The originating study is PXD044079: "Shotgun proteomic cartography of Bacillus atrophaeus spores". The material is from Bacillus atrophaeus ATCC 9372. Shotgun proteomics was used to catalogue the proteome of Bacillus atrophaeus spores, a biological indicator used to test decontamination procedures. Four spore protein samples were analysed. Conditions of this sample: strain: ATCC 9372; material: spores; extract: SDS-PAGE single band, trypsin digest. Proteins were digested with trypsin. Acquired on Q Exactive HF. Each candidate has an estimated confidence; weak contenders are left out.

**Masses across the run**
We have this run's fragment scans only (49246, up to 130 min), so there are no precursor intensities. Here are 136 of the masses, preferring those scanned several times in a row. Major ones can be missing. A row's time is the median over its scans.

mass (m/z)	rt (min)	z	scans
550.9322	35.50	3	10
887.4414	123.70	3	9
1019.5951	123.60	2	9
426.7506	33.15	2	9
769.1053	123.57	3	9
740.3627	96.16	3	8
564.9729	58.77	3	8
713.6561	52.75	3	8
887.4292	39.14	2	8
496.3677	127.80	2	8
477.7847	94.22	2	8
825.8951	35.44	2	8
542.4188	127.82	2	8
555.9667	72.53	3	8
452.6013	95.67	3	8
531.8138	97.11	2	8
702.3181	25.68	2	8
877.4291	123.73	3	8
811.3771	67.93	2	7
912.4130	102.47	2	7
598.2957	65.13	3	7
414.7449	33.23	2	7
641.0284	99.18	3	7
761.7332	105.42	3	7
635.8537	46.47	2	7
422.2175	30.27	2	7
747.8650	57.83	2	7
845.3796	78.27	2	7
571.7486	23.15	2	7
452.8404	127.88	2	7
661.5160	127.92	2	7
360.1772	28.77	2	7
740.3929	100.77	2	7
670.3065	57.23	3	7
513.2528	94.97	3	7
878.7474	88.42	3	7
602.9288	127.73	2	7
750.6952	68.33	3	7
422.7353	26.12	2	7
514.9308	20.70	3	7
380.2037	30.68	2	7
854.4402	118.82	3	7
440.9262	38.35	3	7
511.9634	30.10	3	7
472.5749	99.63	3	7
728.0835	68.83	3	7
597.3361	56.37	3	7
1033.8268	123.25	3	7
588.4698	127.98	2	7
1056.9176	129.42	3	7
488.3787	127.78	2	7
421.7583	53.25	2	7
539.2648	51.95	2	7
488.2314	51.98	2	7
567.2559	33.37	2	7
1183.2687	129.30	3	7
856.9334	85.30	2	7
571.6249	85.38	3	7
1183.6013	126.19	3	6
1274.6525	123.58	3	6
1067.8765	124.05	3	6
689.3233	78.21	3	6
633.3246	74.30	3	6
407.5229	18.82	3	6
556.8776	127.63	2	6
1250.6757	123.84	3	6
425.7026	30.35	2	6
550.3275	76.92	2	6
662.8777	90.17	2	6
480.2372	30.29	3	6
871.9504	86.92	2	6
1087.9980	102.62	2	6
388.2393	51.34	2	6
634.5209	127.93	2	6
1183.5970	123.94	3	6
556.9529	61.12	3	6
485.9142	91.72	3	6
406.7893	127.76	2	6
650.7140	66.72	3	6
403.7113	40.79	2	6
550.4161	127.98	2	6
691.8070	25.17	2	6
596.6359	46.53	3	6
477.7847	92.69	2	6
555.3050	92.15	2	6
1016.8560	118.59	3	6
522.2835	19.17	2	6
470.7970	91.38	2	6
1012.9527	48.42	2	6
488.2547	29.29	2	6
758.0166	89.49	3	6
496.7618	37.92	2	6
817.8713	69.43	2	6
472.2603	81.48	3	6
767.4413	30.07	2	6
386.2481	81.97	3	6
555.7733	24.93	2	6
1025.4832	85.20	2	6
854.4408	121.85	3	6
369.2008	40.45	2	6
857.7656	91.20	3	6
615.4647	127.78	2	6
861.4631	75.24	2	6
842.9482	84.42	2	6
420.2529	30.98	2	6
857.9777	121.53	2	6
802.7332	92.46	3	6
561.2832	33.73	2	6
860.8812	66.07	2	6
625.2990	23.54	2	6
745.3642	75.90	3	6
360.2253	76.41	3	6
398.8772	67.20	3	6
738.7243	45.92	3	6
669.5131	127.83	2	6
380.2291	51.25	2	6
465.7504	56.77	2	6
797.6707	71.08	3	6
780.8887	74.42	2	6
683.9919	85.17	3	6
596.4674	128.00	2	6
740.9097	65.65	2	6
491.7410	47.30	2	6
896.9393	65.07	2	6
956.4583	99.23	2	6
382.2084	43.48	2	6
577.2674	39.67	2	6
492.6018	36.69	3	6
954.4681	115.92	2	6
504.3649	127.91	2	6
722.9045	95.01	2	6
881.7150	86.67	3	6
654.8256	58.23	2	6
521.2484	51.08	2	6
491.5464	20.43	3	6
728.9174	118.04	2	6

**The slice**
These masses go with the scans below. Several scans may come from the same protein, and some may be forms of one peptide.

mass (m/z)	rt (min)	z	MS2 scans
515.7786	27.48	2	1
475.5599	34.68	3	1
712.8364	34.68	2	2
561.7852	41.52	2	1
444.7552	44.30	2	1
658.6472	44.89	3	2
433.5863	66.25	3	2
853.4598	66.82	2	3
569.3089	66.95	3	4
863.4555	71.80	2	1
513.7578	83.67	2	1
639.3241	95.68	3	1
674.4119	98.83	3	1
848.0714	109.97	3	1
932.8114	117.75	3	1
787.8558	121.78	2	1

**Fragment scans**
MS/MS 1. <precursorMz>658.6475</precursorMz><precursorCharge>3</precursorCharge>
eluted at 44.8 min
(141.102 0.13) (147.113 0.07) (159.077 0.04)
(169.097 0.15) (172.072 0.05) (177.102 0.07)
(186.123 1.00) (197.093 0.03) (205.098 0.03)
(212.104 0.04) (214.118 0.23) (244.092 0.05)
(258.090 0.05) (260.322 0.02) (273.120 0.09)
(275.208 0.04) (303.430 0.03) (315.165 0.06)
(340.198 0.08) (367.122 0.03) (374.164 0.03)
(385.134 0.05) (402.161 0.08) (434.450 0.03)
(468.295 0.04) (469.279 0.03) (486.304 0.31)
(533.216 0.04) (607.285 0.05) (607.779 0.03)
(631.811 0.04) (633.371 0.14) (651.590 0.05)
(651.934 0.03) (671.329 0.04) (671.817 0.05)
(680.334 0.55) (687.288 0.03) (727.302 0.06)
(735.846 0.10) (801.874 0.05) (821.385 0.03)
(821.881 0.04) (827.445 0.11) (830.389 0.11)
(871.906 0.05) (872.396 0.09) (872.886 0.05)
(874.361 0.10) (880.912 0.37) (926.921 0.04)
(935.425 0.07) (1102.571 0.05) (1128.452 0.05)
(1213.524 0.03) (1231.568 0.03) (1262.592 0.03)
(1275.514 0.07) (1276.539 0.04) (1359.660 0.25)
Ions assigned:
* 147.113 = y1
* 275.208 = y2
* 486.304 = y4
* 633.371 = y5
* 827.445 = y7
* 1102.571 = y9
* 1262.592 = y10
* 631.811 = y10²⁺
* 1359.660 = y11
* 680.334 = y11²⁺
* 801.874 = y13²⁺
* 830.389 = y14²⁺
* 880.912 = y15²⁺
* 214.118 = b2
* 315.165 = b3
* 468.295 = y4-H2O
* 469.279 = y4-NH3
* 671.817 = y11-NH3²⁺
* 735.846 = y12-H2O²⁺
* 821.385 = y14-H2O²⁺
* 821.881 = y14-NH3²⁺
* 871.906 = y15-H2O²⁺
* 872.396 = y15-NH3²⁺
* 197.093 = b2-NH3
* 186.123 = a2
* 159.077 = internal TG
* 172.072 = internal GN
* 212.104 = internal PN
* 244.092 = internal NE
* 258.090 = internal PC(cam)
* 273.120 = internal TGN
* 340.198 = internal PNK
* 402.161 = internal TGNE
* 533.216 = internal PC(cam)FQ
Rank 1: NVTGNEPC(cam)FQGHFPNKK
Confidence in the match: 0.99

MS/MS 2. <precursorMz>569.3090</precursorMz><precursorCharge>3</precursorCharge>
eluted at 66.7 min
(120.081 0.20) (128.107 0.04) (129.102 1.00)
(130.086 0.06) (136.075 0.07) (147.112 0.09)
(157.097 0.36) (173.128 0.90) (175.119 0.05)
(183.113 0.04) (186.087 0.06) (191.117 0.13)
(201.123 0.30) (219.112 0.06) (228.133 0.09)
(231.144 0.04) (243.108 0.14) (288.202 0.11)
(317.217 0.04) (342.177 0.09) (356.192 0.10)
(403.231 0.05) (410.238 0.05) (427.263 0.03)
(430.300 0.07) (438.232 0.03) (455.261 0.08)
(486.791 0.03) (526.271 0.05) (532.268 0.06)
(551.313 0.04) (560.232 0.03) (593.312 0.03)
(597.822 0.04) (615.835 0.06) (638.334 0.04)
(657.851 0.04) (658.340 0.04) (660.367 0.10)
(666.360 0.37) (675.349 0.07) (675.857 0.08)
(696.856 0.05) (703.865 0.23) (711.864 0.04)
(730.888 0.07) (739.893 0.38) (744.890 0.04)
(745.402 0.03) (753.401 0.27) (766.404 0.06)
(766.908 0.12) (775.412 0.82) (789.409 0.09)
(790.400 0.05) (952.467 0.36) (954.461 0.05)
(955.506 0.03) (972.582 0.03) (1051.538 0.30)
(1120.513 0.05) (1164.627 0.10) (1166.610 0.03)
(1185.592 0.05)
Ions assigned:
* 288.202 = y2
* 403.231 = y3
* 532.268 = y4
* 660.367 = y5
* 789.409 = y6
* 952.467 = y7
* 1051.538 = y8
* 526.271 = y8²⁺
* 1164.627 = y9
* 675.349 = y11²⁺
* 703.865 = y12²⁺
* 753.401 = y13²⁺
* 201.123 = b2
* 638.334 = y10-NH3²⁺
* 666.360 = y11-H2O²⁺
* 744.890 = y13-NH3²⁺
* 183.113 = b2-H2O
* 173.128 = a2
* 186.087 = internal GQ
* 243.108 = internal GGQ
* 342.177 = internal VGGQ
* 356.192 = internal GGQI
* 136.075 = immonium Y
Rank 1: TVVGGQIVYEKEDRL
Confidence in the match: 0.99
Looks chimeric with: GVAFTEEERKELGLK, charge 3, m/z 569.31; its peaks: y1 147.112, b2 157.097, b3 228.133, y3 317.217, y4 430.300, y8 972.582

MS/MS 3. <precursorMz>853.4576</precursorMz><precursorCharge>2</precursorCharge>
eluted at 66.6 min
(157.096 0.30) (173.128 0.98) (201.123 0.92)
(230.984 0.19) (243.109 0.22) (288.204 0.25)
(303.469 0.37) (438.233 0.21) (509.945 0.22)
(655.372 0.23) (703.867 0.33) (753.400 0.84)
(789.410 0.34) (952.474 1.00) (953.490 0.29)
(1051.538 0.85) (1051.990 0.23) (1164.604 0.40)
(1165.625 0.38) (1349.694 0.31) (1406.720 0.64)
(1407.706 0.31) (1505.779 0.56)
Same neutral mass as scan 2, in a different charge state and at about the same time. Shared peaks include scan 2's b2, y2, y6, y7, y8, y9, y12²⁺ and y13²⁺.
Ions assigned:
* 288.204 = y2
* 789.410 = y6
* 952.474 = y7
* 1051.538 = y8
* 1164.604 = y9
* 1349.694 = y11
* 1406.720 = y12
* 703.867 = y12²⁺
* 1505.779 = y13
* 753.400 = y13²⁺
* 201.123 = b2
* 655.372 = b7
* 173.128 = a2
* 157.096 = internal VG
* 243.109 = internal GGQ
Rank 1: TVVGGQIVYEKEDRL
Confidence in the match: 0.99

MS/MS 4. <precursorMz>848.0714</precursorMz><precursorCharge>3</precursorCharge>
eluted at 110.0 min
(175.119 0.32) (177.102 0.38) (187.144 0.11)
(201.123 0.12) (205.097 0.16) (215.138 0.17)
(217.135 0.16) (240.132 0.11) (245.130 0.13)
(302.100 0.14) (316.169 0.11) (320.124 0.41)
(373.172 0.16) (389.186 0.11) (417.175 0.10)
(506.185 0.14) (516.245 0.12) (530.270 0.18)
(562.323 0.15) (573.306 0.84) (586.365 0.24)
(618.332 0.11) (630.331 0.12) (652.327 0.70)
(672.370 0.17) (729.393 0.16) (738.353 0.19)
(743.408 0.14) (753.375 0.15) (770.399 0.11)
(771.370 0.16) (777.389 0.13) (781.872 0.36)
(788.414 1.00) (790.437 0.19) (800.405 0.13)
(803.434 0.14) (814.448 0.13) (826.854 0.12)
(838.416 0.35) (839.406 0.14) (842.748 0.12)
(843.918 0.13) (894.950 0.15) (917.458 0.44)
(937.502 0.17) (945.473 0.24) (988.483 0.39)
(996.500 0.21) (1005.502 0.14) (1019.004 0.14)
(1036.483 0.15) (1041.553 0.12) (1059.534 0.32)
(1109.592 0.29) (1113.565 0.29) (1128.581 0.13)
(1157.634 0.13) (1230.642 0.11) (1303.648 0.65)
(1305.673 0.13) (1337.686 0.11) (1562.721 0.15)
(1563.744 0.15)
Ions assigned:
* 175.119 = y1
* 562.323 = y4
* 788.414 = y6
* 917.458 = y7
* 988.483 = y8
* 1059.534 = y9
* 530.270 = y9²⁺
* 1303.648 = y11
* 652.327 = y11²⁺
* 738.353 = y13²⁺
* 1562.721 = y14
* 781.872 = y14²⁺
* 838.416 = y15²⁺
* 894.950 = y16²⁺
* 945.473 = y17²⁺
* 1019.004 = y18²⁺
* 205.097 = b2
* 320.124 = b3
* 506.185 = b5
* 770.399 = y6-H2O
* 177.102 = a2
* 187.144 = internal TI-CO
* 201.123 = internal LS
* 215.138 = internal TI
* 217.135 = internal PF-CO
* 245.130 = internal PF
* 302.100 = internal DAD
* 373.172 = internal LSGD
* 417.175 = internal GDPF
* 516.245 = internal PFAAE
Rank 1: GFDADFTILSGDPFAAEPEHLHR
Confidence in the match: 0.99

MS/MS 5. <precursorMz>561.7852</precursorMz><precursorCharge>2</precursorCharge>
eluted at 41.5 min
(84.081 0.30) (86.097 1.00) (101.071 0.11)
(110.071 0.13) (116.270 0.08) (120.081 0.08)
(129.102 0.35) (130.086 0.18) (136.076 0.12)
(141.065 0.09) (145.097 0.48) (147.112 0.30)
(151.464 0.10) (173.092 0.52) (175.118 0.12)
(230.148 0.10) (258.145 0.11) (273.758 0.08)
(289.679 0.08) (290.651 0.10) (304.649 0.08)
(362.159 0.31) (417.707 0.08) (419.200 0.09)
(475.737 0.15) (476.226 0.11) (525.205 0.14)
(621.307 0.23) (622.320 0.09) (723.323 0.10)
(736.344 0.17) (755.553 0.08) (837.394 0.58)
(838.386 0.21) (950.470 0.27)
Ions assigned:
* 147.112 = y1
* 621.307 = y4
* 736.344 = y5
* 837.394 = y6
* 419.200 = y6²⁺
* 950.470 = y7
* 475.737 = y7²⁺
* 173.092 = b2
* 129.102 = y1-H2O
* 130.086 = y1-NH3
* 145.097 = a2
* 84.081 = immonium K-NH3
* 86.097 = immonium L/I
Rank 1: TAITDC(cam)WKK
Confidence in the match: 0.99

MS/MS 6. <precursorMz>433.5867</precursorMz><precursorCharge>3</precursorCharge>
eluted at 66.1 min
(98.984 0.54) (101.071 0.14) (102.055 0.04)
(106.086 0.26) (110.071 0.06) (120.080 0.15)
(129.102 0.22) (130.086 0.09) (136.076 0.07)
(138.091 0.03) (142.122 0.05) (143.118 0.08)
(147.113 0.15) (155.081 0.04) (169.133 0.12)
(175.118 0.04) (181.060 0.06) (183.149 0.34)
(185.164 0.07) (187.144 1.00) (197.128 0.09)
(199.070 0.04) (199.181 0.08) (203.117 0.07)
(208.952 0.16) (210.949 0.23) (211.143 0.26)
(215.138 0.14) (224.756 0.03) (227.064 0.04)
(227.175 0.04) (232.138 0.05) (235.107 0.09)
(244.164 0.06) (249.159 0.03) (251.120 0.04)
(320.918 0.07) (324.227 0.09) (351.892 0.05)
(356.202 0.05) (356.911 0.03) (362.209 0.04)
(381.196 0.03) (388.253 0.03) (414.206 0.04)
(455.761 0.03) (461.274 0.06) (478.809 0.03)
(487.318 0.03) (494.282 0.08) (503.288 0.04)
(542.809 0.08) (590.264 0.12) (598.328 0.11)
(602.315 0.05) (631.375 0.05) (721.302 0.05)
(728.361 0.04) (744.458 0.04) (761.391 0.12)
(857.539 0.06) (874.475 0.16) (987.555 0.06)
Ions assigned:
* 147.113 = y1
* 461.274 = y4
* 598.328 = y5
* 761.391 = y6
* 381.196 = y6²⁺
* 874.475 = y7
* 987.555 = y8
* 494.282 = y8²⁺
* 542.809 = y9²⁺
* 362.209 = y9³⁺
* 215.138 = b2
* 129.102 = y1-H2O
* 130.086 = y1-NH3
* 197.128 = b2-H2O
* 187.144 = a2
* 324.227 = internal LPL
* 110.071 = immonium H
* 136.076 = immonium Y
Rank 1: TLPLLYHTNVK
Confidence in the match: 0.99

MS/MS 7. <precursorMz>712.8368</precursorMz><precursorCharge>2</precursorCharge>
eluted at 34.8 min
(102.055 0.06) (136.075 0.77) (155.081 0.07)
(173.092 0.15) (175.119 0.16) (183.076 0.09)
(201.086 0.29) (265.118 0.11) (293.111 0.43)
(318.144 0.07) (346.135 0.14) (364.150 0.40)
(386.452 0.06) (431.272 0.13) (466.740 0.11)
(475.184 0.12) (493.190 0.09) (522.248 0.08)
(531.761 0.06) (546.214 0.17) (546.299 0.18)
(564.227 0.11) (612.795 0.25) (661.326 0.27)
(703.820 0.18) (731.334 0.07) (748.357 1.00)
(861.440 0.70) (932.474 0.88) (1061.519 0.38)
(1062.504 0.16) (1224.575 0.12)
Ions assigned:
* 175.119 = y1
* 431.272 = y3
* 546.299 = y4
* 661.326 = y5
* 748.357 = y6
* 861.440 = y7
* 932.474 = y8
* 466.740 = y8²⁺
* 1061.519 = y9
* 1224.575 = y10
* 612.795 = y10²⁺
* 201.086 = b2
* 364.150 = b3
* 493.190 = b4
* 564.227 = b5
* 731.334 = y6-NH3
* 183.076 = b2-H2O
* 346.135 = b3-H2O
* 475.184 = b4-H2O
* 546.214 = b5-H2O
* 102.055 = a1
* 173.092 = a2
* 703.820 = parent-H2O²⁺
* 265.118 = internal YE-CO
* 293.111 = internal YE
* 136.075 = immonium Y
Rank 1: EAYEALSDDQKR
Confidence in the match: 0.99

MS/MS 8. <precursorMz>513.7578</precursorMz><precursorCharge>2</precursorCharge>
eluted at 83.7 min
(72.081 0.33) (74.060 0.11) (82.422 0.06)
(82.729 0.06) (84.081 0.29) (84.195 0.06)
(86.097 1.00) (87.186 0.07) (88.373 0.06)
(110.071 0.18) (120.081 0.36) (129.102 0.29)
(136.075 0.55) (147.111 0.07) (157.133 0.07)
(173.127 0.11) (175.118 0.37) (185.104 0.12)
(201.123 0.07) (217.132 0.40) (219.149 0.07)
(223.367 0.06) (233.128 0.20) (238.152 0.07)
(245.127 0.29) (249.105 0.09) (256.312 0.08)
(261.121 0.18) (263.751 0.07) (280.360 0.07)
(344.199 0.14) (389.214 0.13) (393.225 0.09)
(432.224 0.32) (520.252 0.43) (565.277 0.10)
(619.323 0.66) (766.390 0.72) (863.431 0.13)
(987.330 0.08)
Ions assigned:
* 175.118 = y1
* 389.214 = y3
* 520.252 = y4
* 619.323 = y5
* 766.390 = y6
* 863.431 = y7
* 432.224 = y7²⁺
* 261.121 = b2
* 233.128 = a2
* 217.132 = internal PF-CO
* 245.127 = internal PF
* 72.081 = immonium V
* 120.081 = immonium F
* 136.075 = immonium Y
Rank 1: YPFVMVDR
Confidence in the match: 0.99

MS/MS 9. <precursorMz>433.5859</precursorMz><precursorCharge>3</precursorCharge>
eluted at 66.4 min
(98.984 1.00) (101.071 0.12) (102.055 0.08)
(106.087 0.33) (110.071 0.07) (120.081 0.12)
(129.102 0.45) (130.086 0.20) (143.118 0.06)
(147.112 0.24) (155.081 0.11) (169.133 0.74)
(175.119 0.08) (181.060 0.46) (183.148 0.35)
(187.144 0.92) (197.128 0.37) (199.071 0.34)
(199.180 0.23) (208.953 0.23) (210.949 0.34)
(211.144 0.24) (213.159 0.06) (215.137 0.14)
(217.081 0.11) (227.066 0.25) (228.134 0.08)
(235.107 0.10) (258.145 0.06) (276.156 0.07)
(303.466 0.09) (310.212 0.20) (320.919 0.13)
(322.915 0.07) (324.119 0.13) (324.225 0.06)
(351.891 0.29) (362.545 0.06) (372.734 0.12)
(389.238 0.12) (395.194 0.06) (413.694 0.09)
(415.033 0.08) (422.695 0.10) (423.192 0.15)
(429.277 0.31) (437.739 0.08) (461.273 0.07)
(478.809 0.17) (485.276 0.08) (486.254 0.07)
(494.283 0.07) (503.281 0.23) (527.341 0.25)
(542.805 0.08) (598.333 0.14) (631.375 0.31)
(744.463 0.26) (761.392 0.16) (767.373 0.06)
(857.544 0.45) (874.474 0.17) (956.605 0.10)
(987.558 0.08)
The same precursor as scan 6 and at about the same time. The peaks in common include that scan's y1, y4, y5, y6, y7, y8, y8²⁺ and y9²⁺.
Ions assigned:
* 147.112 = y1
* 461.273 = y4
* 598.333 = y5
* 761.392 = y6
* 874.474 = y7
* 437.739 = y7²⁺
* 987.558 = y8
* 494.283 = y8²⁺
* 542.805 = y9²⁺
* 215.137 = b2
* 129.102 = y1-H2O
* 130.086 = y1-NH3
* 485.276 = y8-H2O²⁺
* 197.128 = b2-H2O
* 187.144 = a2
* 324.225 = internal LPL
* 110.071 = immonium H
Rank 1: TLPLLYHTNVK
Confidence in the match: 0.98
Looks chimeric with: EDPVLIKNLEK, charge 3, m/z 433.25; its peaks: y2 276.156, y3 389.238, y4 503.281, y5 631.375, y6 744.463, y7 857.544, y8 956.605

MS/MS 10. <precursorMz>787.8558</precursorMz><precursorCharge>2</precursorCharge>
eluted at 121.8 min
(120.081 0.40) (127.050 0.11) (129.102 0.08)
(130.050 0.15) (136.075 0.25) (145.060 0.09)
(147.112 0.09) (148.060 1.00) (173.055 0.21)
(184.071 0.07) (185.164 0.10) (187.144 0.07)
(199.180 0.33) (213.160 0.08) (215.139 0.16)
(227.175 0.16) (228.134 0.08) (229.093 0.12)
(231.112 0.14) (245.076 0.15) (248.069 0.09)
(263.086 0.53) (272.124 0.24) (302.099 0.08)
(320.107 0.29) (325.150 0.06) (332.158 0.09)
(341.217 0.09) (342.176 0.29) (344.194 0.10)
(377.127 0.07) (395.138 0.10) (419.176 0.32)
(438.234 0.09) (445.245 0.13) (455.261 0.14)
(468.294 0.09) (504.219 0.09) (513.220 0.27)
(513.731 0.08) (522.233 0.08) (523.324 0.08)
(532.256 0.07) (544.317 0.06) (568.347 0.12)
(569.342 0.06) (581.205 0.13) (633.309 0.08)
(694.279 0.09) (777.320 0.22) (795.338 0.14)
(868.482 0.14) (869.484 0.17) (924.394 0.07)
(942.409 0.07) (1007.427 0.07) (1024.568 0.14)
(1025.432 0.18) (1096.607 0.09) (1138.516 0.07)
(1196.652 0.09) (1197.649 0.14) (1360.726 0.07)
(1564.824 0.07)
Ions assigned:
* 148.060 = y1
* 263.086 = y2
* 320.107 = y3
* 419.176 = y4
* 532.256 = y5
* 633.309 = y6
* 248.069 = b2
* 395.138 = b3
* 581.205 = b5
* 694.279 = b6
* 795.338 = b7
* 942.409 = b8
* 130.050 = y1-H2O
* 245.076 = y2-H2O
* 302.099 = y3-H2O
* 377.127 = b3-H2O
* 777.320 = b7-H2O
* 924.394 = b8-H2O
* 1025.432 = b9-H2O
* 1138.516 = b10-H2O
* 145.060 = internal GD-CO
* 173.055 = internal GD
* 185.164 = internal LV-CO
* 187.144 = internal LT-CO
* 213.160 = internal LV
* 215.139 = internal LT
* 272.124 = internal VGD
* 120.081 = immonium F
Rank 1: C(cam)SFGELTFTLVGDE
Confidence in the match: 0.99
Looks chimeric with: LINNLLIGFYTAGVSEALHLAK, charge 3, m/z 786.45; its peaks: y1 147.112, b2 227.175, b3 341.217, b4 455.261, y4 468.294, b5 568.347, y8 868.482

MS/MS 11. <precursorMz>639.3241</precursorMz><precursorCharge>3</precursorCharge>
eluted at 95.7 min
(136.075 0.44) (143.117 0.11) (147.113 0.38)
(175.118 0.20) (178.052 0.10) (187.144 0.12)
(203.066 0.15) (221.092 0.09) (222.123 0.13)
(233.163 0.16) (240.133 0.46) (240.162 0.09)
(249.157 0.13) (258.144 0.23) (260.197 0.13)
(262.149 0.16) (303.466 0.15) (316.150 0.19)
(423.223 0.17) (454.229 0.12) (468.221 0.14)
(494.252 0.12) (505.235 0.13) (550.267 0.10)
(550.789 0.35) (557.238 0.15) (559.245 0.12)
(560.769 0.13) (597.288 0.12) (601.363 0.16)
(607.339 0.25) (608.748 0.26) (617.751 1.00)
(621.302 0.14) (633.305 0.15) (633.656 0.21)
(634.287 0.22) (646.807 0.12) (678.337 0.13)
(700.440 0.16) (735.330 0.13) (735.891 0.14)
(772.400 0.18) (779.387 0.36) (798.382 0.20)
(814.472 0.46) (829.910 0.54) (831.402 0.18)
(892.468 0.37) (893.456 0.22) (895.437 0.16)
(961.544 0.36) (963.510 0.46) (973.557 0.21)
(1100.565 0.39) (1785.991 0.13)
Ions assigned:
* 147.113 = y1
* 423.223 = y3
* 494.252 = y4
* 607.339 = y5
* 779.387 = y7
* 892.468 = y8
* 963.510 = y9
* 1100.565 = y10
* 550.789 = y10²⁺
* 735.891 = y14²⁺
* 829.910 = y16²⁺
* 258.144 = b2
* 240.133 = b2-H2O
* 557.238 = b5-H2O
* 798.382 = b8-H2O
* 468.221 = b9-H2O²⁺
* 560.769 = b11-NH3²⁺
* 646.807 = b13-NH3²⁺
* 633.656 = parent-NH3³⁺
Rank 1: EKGMEAAVHAIGDLAFEK
Confidence in the match: 0.99

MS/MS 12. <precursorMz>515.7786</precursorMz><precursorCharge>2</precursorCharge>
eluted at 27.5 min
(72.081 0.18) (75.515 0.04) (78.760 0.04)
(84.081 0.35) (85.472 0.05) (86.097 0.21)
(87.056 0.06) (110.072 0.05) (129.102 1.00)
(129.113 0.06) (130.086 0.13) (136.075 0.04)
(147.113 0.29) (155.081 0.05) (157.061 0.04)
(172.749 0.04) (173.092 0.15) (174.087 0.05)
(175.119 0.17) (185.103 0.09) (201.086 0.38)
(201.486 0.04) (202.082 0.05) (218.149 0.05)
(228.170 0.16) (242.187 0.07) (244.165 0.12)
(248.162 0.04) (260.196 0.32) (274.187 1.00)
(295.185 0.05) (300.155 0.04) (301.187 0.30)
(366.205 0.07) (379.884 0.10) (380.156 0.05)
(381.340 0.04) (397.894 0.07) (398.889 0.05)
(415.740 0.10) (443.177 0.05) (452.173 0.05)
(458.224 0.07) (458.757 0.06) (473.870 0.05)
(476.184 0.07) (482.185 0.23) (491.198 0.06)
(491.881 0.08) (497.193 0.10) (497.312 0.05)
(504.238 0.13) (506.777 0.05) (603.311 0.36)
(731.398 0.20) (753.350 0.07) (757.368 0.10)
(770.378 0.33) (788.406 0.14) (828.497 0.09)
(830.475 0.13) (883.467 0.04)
Ions assigned:
* 175.119 = y1
* 274.187 = y2
* 504.238 = y4
* 603.311 = y5
* 731.398 = y6
* 366.205 = y6²⁺
* 830.475 = y7
* 415.740 = y7²⁺
* 201.086 = b2
* 300.155 = b3
* 757.368 = b7
* 173.092 = a2
* 506.777 = parent-H2O²⁺
* 458.224 = internal KVDD
* 72.081 = immonium V
* 84.081 = immonium K-NH3
* 129.113 = immonium R
Rank 1: AEVKVDDVR
Confidence in the match: 0.99

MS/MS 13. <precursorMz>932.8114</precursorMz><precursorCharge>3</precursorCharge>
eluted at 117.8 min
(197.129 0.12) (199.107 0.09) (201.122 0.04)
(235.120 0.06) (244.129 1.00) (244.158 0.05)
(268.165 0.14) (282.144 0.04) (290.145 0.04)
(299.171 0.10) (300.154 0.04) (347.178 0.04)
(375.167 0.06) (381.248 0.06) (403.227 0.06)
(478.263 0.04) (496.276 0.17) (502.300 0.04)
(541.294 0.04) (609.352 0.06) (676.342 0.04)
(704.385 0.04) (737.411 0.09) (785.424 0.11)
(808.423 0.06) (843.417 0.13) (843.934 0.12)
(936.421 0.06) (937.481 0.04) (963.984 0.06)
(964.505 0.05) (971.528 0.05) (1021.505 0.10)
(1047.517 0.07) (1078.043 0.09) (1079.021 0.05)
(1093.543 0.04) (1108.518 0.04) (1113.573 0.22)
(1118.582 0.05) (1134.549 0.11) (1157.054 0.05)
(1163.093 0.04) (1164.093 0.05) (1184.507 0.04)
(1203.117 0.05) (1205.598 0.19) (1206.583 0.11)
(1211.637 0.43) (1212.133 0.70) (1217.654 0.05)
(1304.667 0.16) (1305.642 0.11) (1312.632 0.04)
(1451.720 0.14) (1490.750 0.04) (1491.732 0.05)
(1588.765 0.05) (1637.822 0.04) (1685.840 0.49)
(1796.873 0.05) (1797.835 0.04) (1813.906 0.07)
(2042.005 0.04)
Ions assigned:
* 290.145 = y2
* 403.227 = y3
* 502.300 = y4
* 785.424 = y6
* 1047.517 = y8
* 1134.549 = y9
* 1205.598 = y10
* 1304.667 = y11
* 1451.720 = y12
* 1588.765 = y13
* 1685.840 = y14
* 843.417 = y14²⁺
* 1813.906 = y15
* 963.984 = y16²⁺
* 2042.005 = y17
* 1021.505 = y17²⁺
* 1078.043 = y18²⁺
* 1113.573 = y19²⁺
* 1163.093 = y20²⁺
* 1211.637 = y21²⁺
* 244.129 = b3
* 375.167 = b4
* 1796.873 = y15-NH3
* 1203.117 = y21-NH3²⁺
* 737.411 = b8-H2O
* 1093.543 = b11-H2O
* 197.129 = internal PV
* 235.120 = internal PH
* 268.165 = internal PVA
* 300.154 = internal ALD
* 381.248 = internal PVAL
* 496.276 = internal PVALD
* 1212.133 = y21²⁺ iso1
Rank 1: TAAMPVALDIQPHFVASDFPWVIDR
Confidence in the match: 0.99

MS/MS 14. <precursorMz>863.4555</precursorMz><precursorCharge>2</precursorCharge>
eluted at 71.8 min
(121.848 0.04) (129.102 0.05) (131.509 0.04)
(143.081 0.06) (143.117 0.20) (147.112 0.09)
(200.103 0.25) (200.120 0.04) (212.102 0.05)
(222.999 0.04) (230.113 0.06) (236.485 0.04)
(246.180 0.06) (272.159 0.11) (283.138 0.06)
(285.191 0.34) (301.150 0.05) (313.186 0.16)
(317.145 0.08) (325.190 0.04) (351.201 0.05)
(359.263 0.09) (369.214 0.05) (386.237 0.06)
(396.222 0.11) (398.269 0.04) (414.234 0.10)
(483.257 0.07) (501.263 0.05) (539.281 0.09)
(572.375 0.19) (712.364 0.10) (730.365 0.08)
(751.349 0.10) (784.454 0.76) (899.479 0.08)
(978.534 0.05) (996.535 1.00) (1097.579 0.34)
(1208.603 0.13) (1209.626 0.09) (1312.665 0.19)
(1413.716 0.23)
Ions assigned:
* 147.112 = y1
* 246.180 = y2
* 359.263 = y3
* 572.375 = y6
* 784.454 = y8
* 899.479 = y9
* 996.535 = y10
* 1097.579 = y11
* 1312.665 = y13
* 1413.716 = y14
* 143.081 = b2
* 200.103 = b3
* 313.186 = b4
* 414.234 = b5
* 501.263 = b6
* 730.365 = b8
* 129.102 = y1-H2O
* 1208.603 = y12-NH3
* 396.222 = b5-H2O
* 483.257 = b6-H2O
* 712.364 = b8-H2O
* 285.191 = a4
* 386.237 = a5
* 212.102 = internal QT-H2O
* 230.113 = internal QT
* 272.159 = internal GIT
* 317.145 = internal TSQ
* 539.281 = internal PDGGVI
Rank 1: AAGITSQTPDPDGGVIVK
Confidence in the match: 0.99

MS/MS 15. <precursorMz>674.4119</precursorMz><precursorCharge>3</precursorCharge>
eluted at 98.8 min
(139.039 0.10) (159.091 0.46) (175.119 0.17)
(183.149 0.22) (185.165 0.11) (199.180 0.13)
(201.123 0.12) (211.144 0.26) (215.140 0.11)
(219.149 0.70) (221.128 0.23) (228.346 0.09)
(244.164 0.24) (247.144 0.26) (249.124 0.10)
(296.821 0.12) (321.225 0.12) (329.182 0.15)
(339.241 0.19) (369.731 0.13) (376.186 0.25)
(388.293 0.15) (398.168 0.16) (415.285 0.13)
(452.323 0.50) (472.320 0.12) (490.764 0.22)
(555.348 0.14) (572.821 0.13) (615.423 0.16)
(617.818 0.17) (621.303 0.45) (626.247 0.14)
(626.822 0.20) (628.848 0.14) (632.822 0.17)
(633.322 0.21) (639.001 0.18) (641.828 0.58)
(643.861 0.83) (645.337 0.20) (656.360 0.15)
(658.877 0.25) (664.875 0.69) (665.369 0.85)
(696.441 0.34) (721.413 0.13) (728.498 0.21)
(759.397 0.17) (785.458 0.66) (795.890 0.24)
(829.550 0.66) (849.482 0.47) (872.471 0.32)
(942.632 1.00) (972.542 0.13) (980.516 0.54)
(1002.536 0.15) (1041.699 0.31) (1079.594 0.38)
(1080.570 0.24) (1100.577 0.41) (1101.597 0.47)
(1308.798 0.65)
Ions assigned:
* 388.293 = y3
* 615.423 = y5
* 728.498 = y6
* 829.550 = y7
* 415.285 = y7²⁺
* 942.632 = y8
* 1041.699 = y9
* 785.458 = y14²⁺
* 339.241 = b3
* 452.323 = b4
* 721.413 = b7
* 849.482 = b8
* 980.516 = b9
* 490.764 = b9²⁺
* 1079.594 = b10
* 321.225 = b3-H2O
* 329.182 = internal TLN
* 398.168 = internal PGDQ
Rank 1: KPIIPGDQMVITLNIIKK
Confidence in the match: 0.99

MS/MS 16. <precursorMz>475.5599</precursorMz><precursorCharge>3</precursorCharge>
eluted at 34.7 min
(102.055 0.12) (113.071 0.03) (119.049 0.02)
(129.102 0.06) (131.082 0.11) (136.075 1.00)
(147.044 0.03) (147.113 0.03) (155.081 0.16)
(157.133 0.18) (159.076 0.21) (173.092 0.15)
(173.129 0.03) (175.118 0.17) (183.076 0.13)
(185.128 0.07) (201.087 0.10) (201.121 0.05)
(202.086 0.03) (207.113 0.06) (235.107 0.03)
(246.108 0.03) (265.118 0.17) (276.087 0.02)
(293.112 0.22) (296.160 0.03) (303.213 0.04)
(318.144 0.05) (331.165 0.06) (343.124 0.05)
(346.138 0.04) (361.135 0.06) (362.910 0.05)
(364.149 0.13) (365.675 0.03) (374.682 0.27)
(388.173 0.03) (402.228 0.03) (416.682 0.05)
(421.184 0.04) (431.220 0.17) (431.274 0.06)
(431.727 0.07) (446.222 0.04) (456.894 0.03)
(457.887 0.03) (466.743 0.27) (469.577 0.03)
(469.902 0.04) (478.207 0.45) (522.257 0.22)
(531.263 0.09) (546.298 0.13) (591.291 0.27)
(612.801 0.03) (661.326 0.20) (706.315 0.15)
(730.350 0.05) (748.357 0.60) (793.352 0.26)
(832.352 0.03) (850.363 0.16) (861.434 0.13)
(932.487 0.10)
Same neutral mass as scan 7, at another charge and at about the same time. Recurring here: that scan's y3, y4, y5, y6, y7, y8, y8²⁺ and y10²⁺.
Ions assigned:
* 175.118 = y1
* 303.213 = y2
* 431.274 = y3
* 546.298 = y4
* 661.326 = y5
* 331.165 = y5²⁺
* 748.357 = y6
* 374.682 = y6²⁺
* 861.434 = y7
* 431.220 = y7²⁺
* 932.487 = y8
* 466.743 = y8²⁺
* 531.263 = y9²⁺
* 612.801 = y10²⁺
* 201.087 = b2
* 364.149 = b3
* 730.350 = y6-H2O
* 365.675 = y6-H2O²⁺
* 522.257 = y9-H2O²⁺
* 183.076 = b2-H2O
* 346.138 = b3-H2O
* 102.055 = a1
* 173.092 = a2
* 157.133 = internal AL-CO
* 173.129 = internal LS-CO
* 185.128 = internal AL
* 201.121 = internal LS
* 207.113 = internal AY-CO
* 235.107 = internal AY
* 265.118 = internal YE-CO
* 293.112 = internal YE
* 136.075 = immonium Y
Rank 1: EAYEALSDDQKR
Confidence in the match: 0.99
Looks chimeric with: TGSDLGMDR, charge 2, m/z 476.21; its peaks: b2 159.076, b3 246.108, b4 361.135, y3 421.184, y4 478.207, y5 591.291, y6 706.315, y7 793.352

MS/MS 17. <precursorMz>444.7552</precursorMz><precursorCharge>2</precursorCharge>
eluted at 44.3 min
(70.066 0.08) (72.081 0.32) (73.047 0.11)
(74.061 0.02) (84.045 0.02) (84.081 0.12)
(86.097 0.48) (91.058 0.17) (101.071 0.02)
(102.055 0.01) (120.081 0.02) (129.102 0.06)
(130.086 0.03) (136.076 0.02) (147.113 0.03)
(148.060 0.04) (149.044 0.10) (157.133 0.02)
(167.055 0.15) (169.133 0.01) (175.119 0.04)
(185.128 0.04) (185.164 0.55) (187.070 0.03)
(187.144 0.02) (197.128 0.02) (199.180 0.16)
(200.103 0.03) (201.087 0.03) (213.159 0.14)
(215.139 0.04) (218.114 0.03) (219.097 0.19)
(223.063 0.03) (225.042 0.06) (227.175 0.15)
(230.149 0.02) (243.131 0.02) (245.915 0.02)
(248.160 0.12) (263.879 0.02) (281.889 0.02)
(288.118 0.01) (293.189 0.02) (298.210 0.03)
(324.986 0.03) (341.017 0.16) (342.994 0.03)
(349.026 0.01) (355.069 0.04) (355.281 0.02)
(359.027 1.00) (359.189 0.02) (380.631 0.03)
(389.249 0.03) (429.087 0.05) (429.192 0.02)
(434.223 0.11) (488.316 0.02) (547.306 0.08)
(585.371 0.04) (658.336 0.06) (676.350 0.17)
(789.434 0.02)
Ions assigned:
* 147.113 = y1
* 248.160 = y2
* 434.223 = y4
* 547.306 = y5
* 676.350 = y6
* 789.434 = y7
* 213.159 = b2
* 129.102 = y1-H2O
* 130.086 = y1-NH3
* 230.149 = y2-H2O
* 359.189 = y3-H2O
* 658.336 = y6-H2O
* 185.164 = a2
* 288.118 = internal GET
* 72.081 = immonium V
* 74.061 = immonium T
* 84.045 = immonium E-H2O
* 84.081 = immonium K-NH3
* 86.097 = immonium L/I
* 102.055 = immonium E
Rank 1: VIEIGETK
Confidence in the match: 0.99

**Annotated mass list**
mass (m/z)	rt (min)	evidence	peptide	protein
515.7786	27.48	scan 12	AEVKVDDVR	fabZ
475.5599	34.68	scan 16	EAYEALSDDQKR	dnaJ
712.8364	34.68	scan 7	EAYEALSDDQKR	dnaJ
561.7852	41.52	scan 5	TAITDC(cam)WKK	Metal-dependent hydrolase (A0ABN3ZBS9)
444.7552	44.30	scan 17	VIEIGETK	fabZ
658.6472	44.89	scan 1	NVTGNEPC(cam)FQGHFPNKK	fabZ
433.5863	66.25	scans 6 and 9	TLPLLYHTNVK	fabZ
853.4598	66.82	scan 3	TVVGGQIVYEKEDRL	Metal-dependent hydrolase (A0ABN3ZBS9)
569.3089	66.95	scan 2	TVVGGQIVYEKEDRL	Metal-dependent hydrolase (A0ABN3ZBS9)
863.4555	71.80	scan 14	AAGITSQTPDPDGGVIVK	Metal-dependent hydrolase (A0ABN3ZBS9)
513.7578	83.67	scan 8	YPFVMVDR	fabZ
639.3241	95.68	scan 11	EKGMEAAVHAIGDLAFEK	Metal-dependent hydrolase (A0ABN3ZBS9)
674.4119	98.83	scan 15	KPIIPGDQMVITLNIIKK	fabZ
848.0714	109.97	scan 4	GFDADFTILSGDPFAAEPEHLHR	Metal-dependent hydrolase (A0ABN3ZBS9)
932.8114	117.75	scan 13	TAAMPVALDIQPHFVASDFPWVIDR	Metal-dependent hydrolase (A0ABN3ZBS9)
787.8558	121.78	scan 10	C(cam)SFGELTFTLVGDE	fabZ

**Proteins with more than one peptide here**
- Scans 1, 6, 8, 9, 10, 12, 15 and 17: 7 peptides of (3R)-hydroxymyristoyl-ACP dehydratase (fabZ, A0ABM5LTM0). These scans cover residues 17-32, 38-54, 85-95, 98-115 and 124-146 of its 146 residues.
- Scans 2, 3, 4, 5, 11, 13 and 14: 6 peptides of Metal-dependent hydrolase (BATR1942_12510, A0ABN3ZBS9). These scans cover residues 156-173, 208-216, 325-342, 374-398, 489-511 and 517-531 of its 531 residues.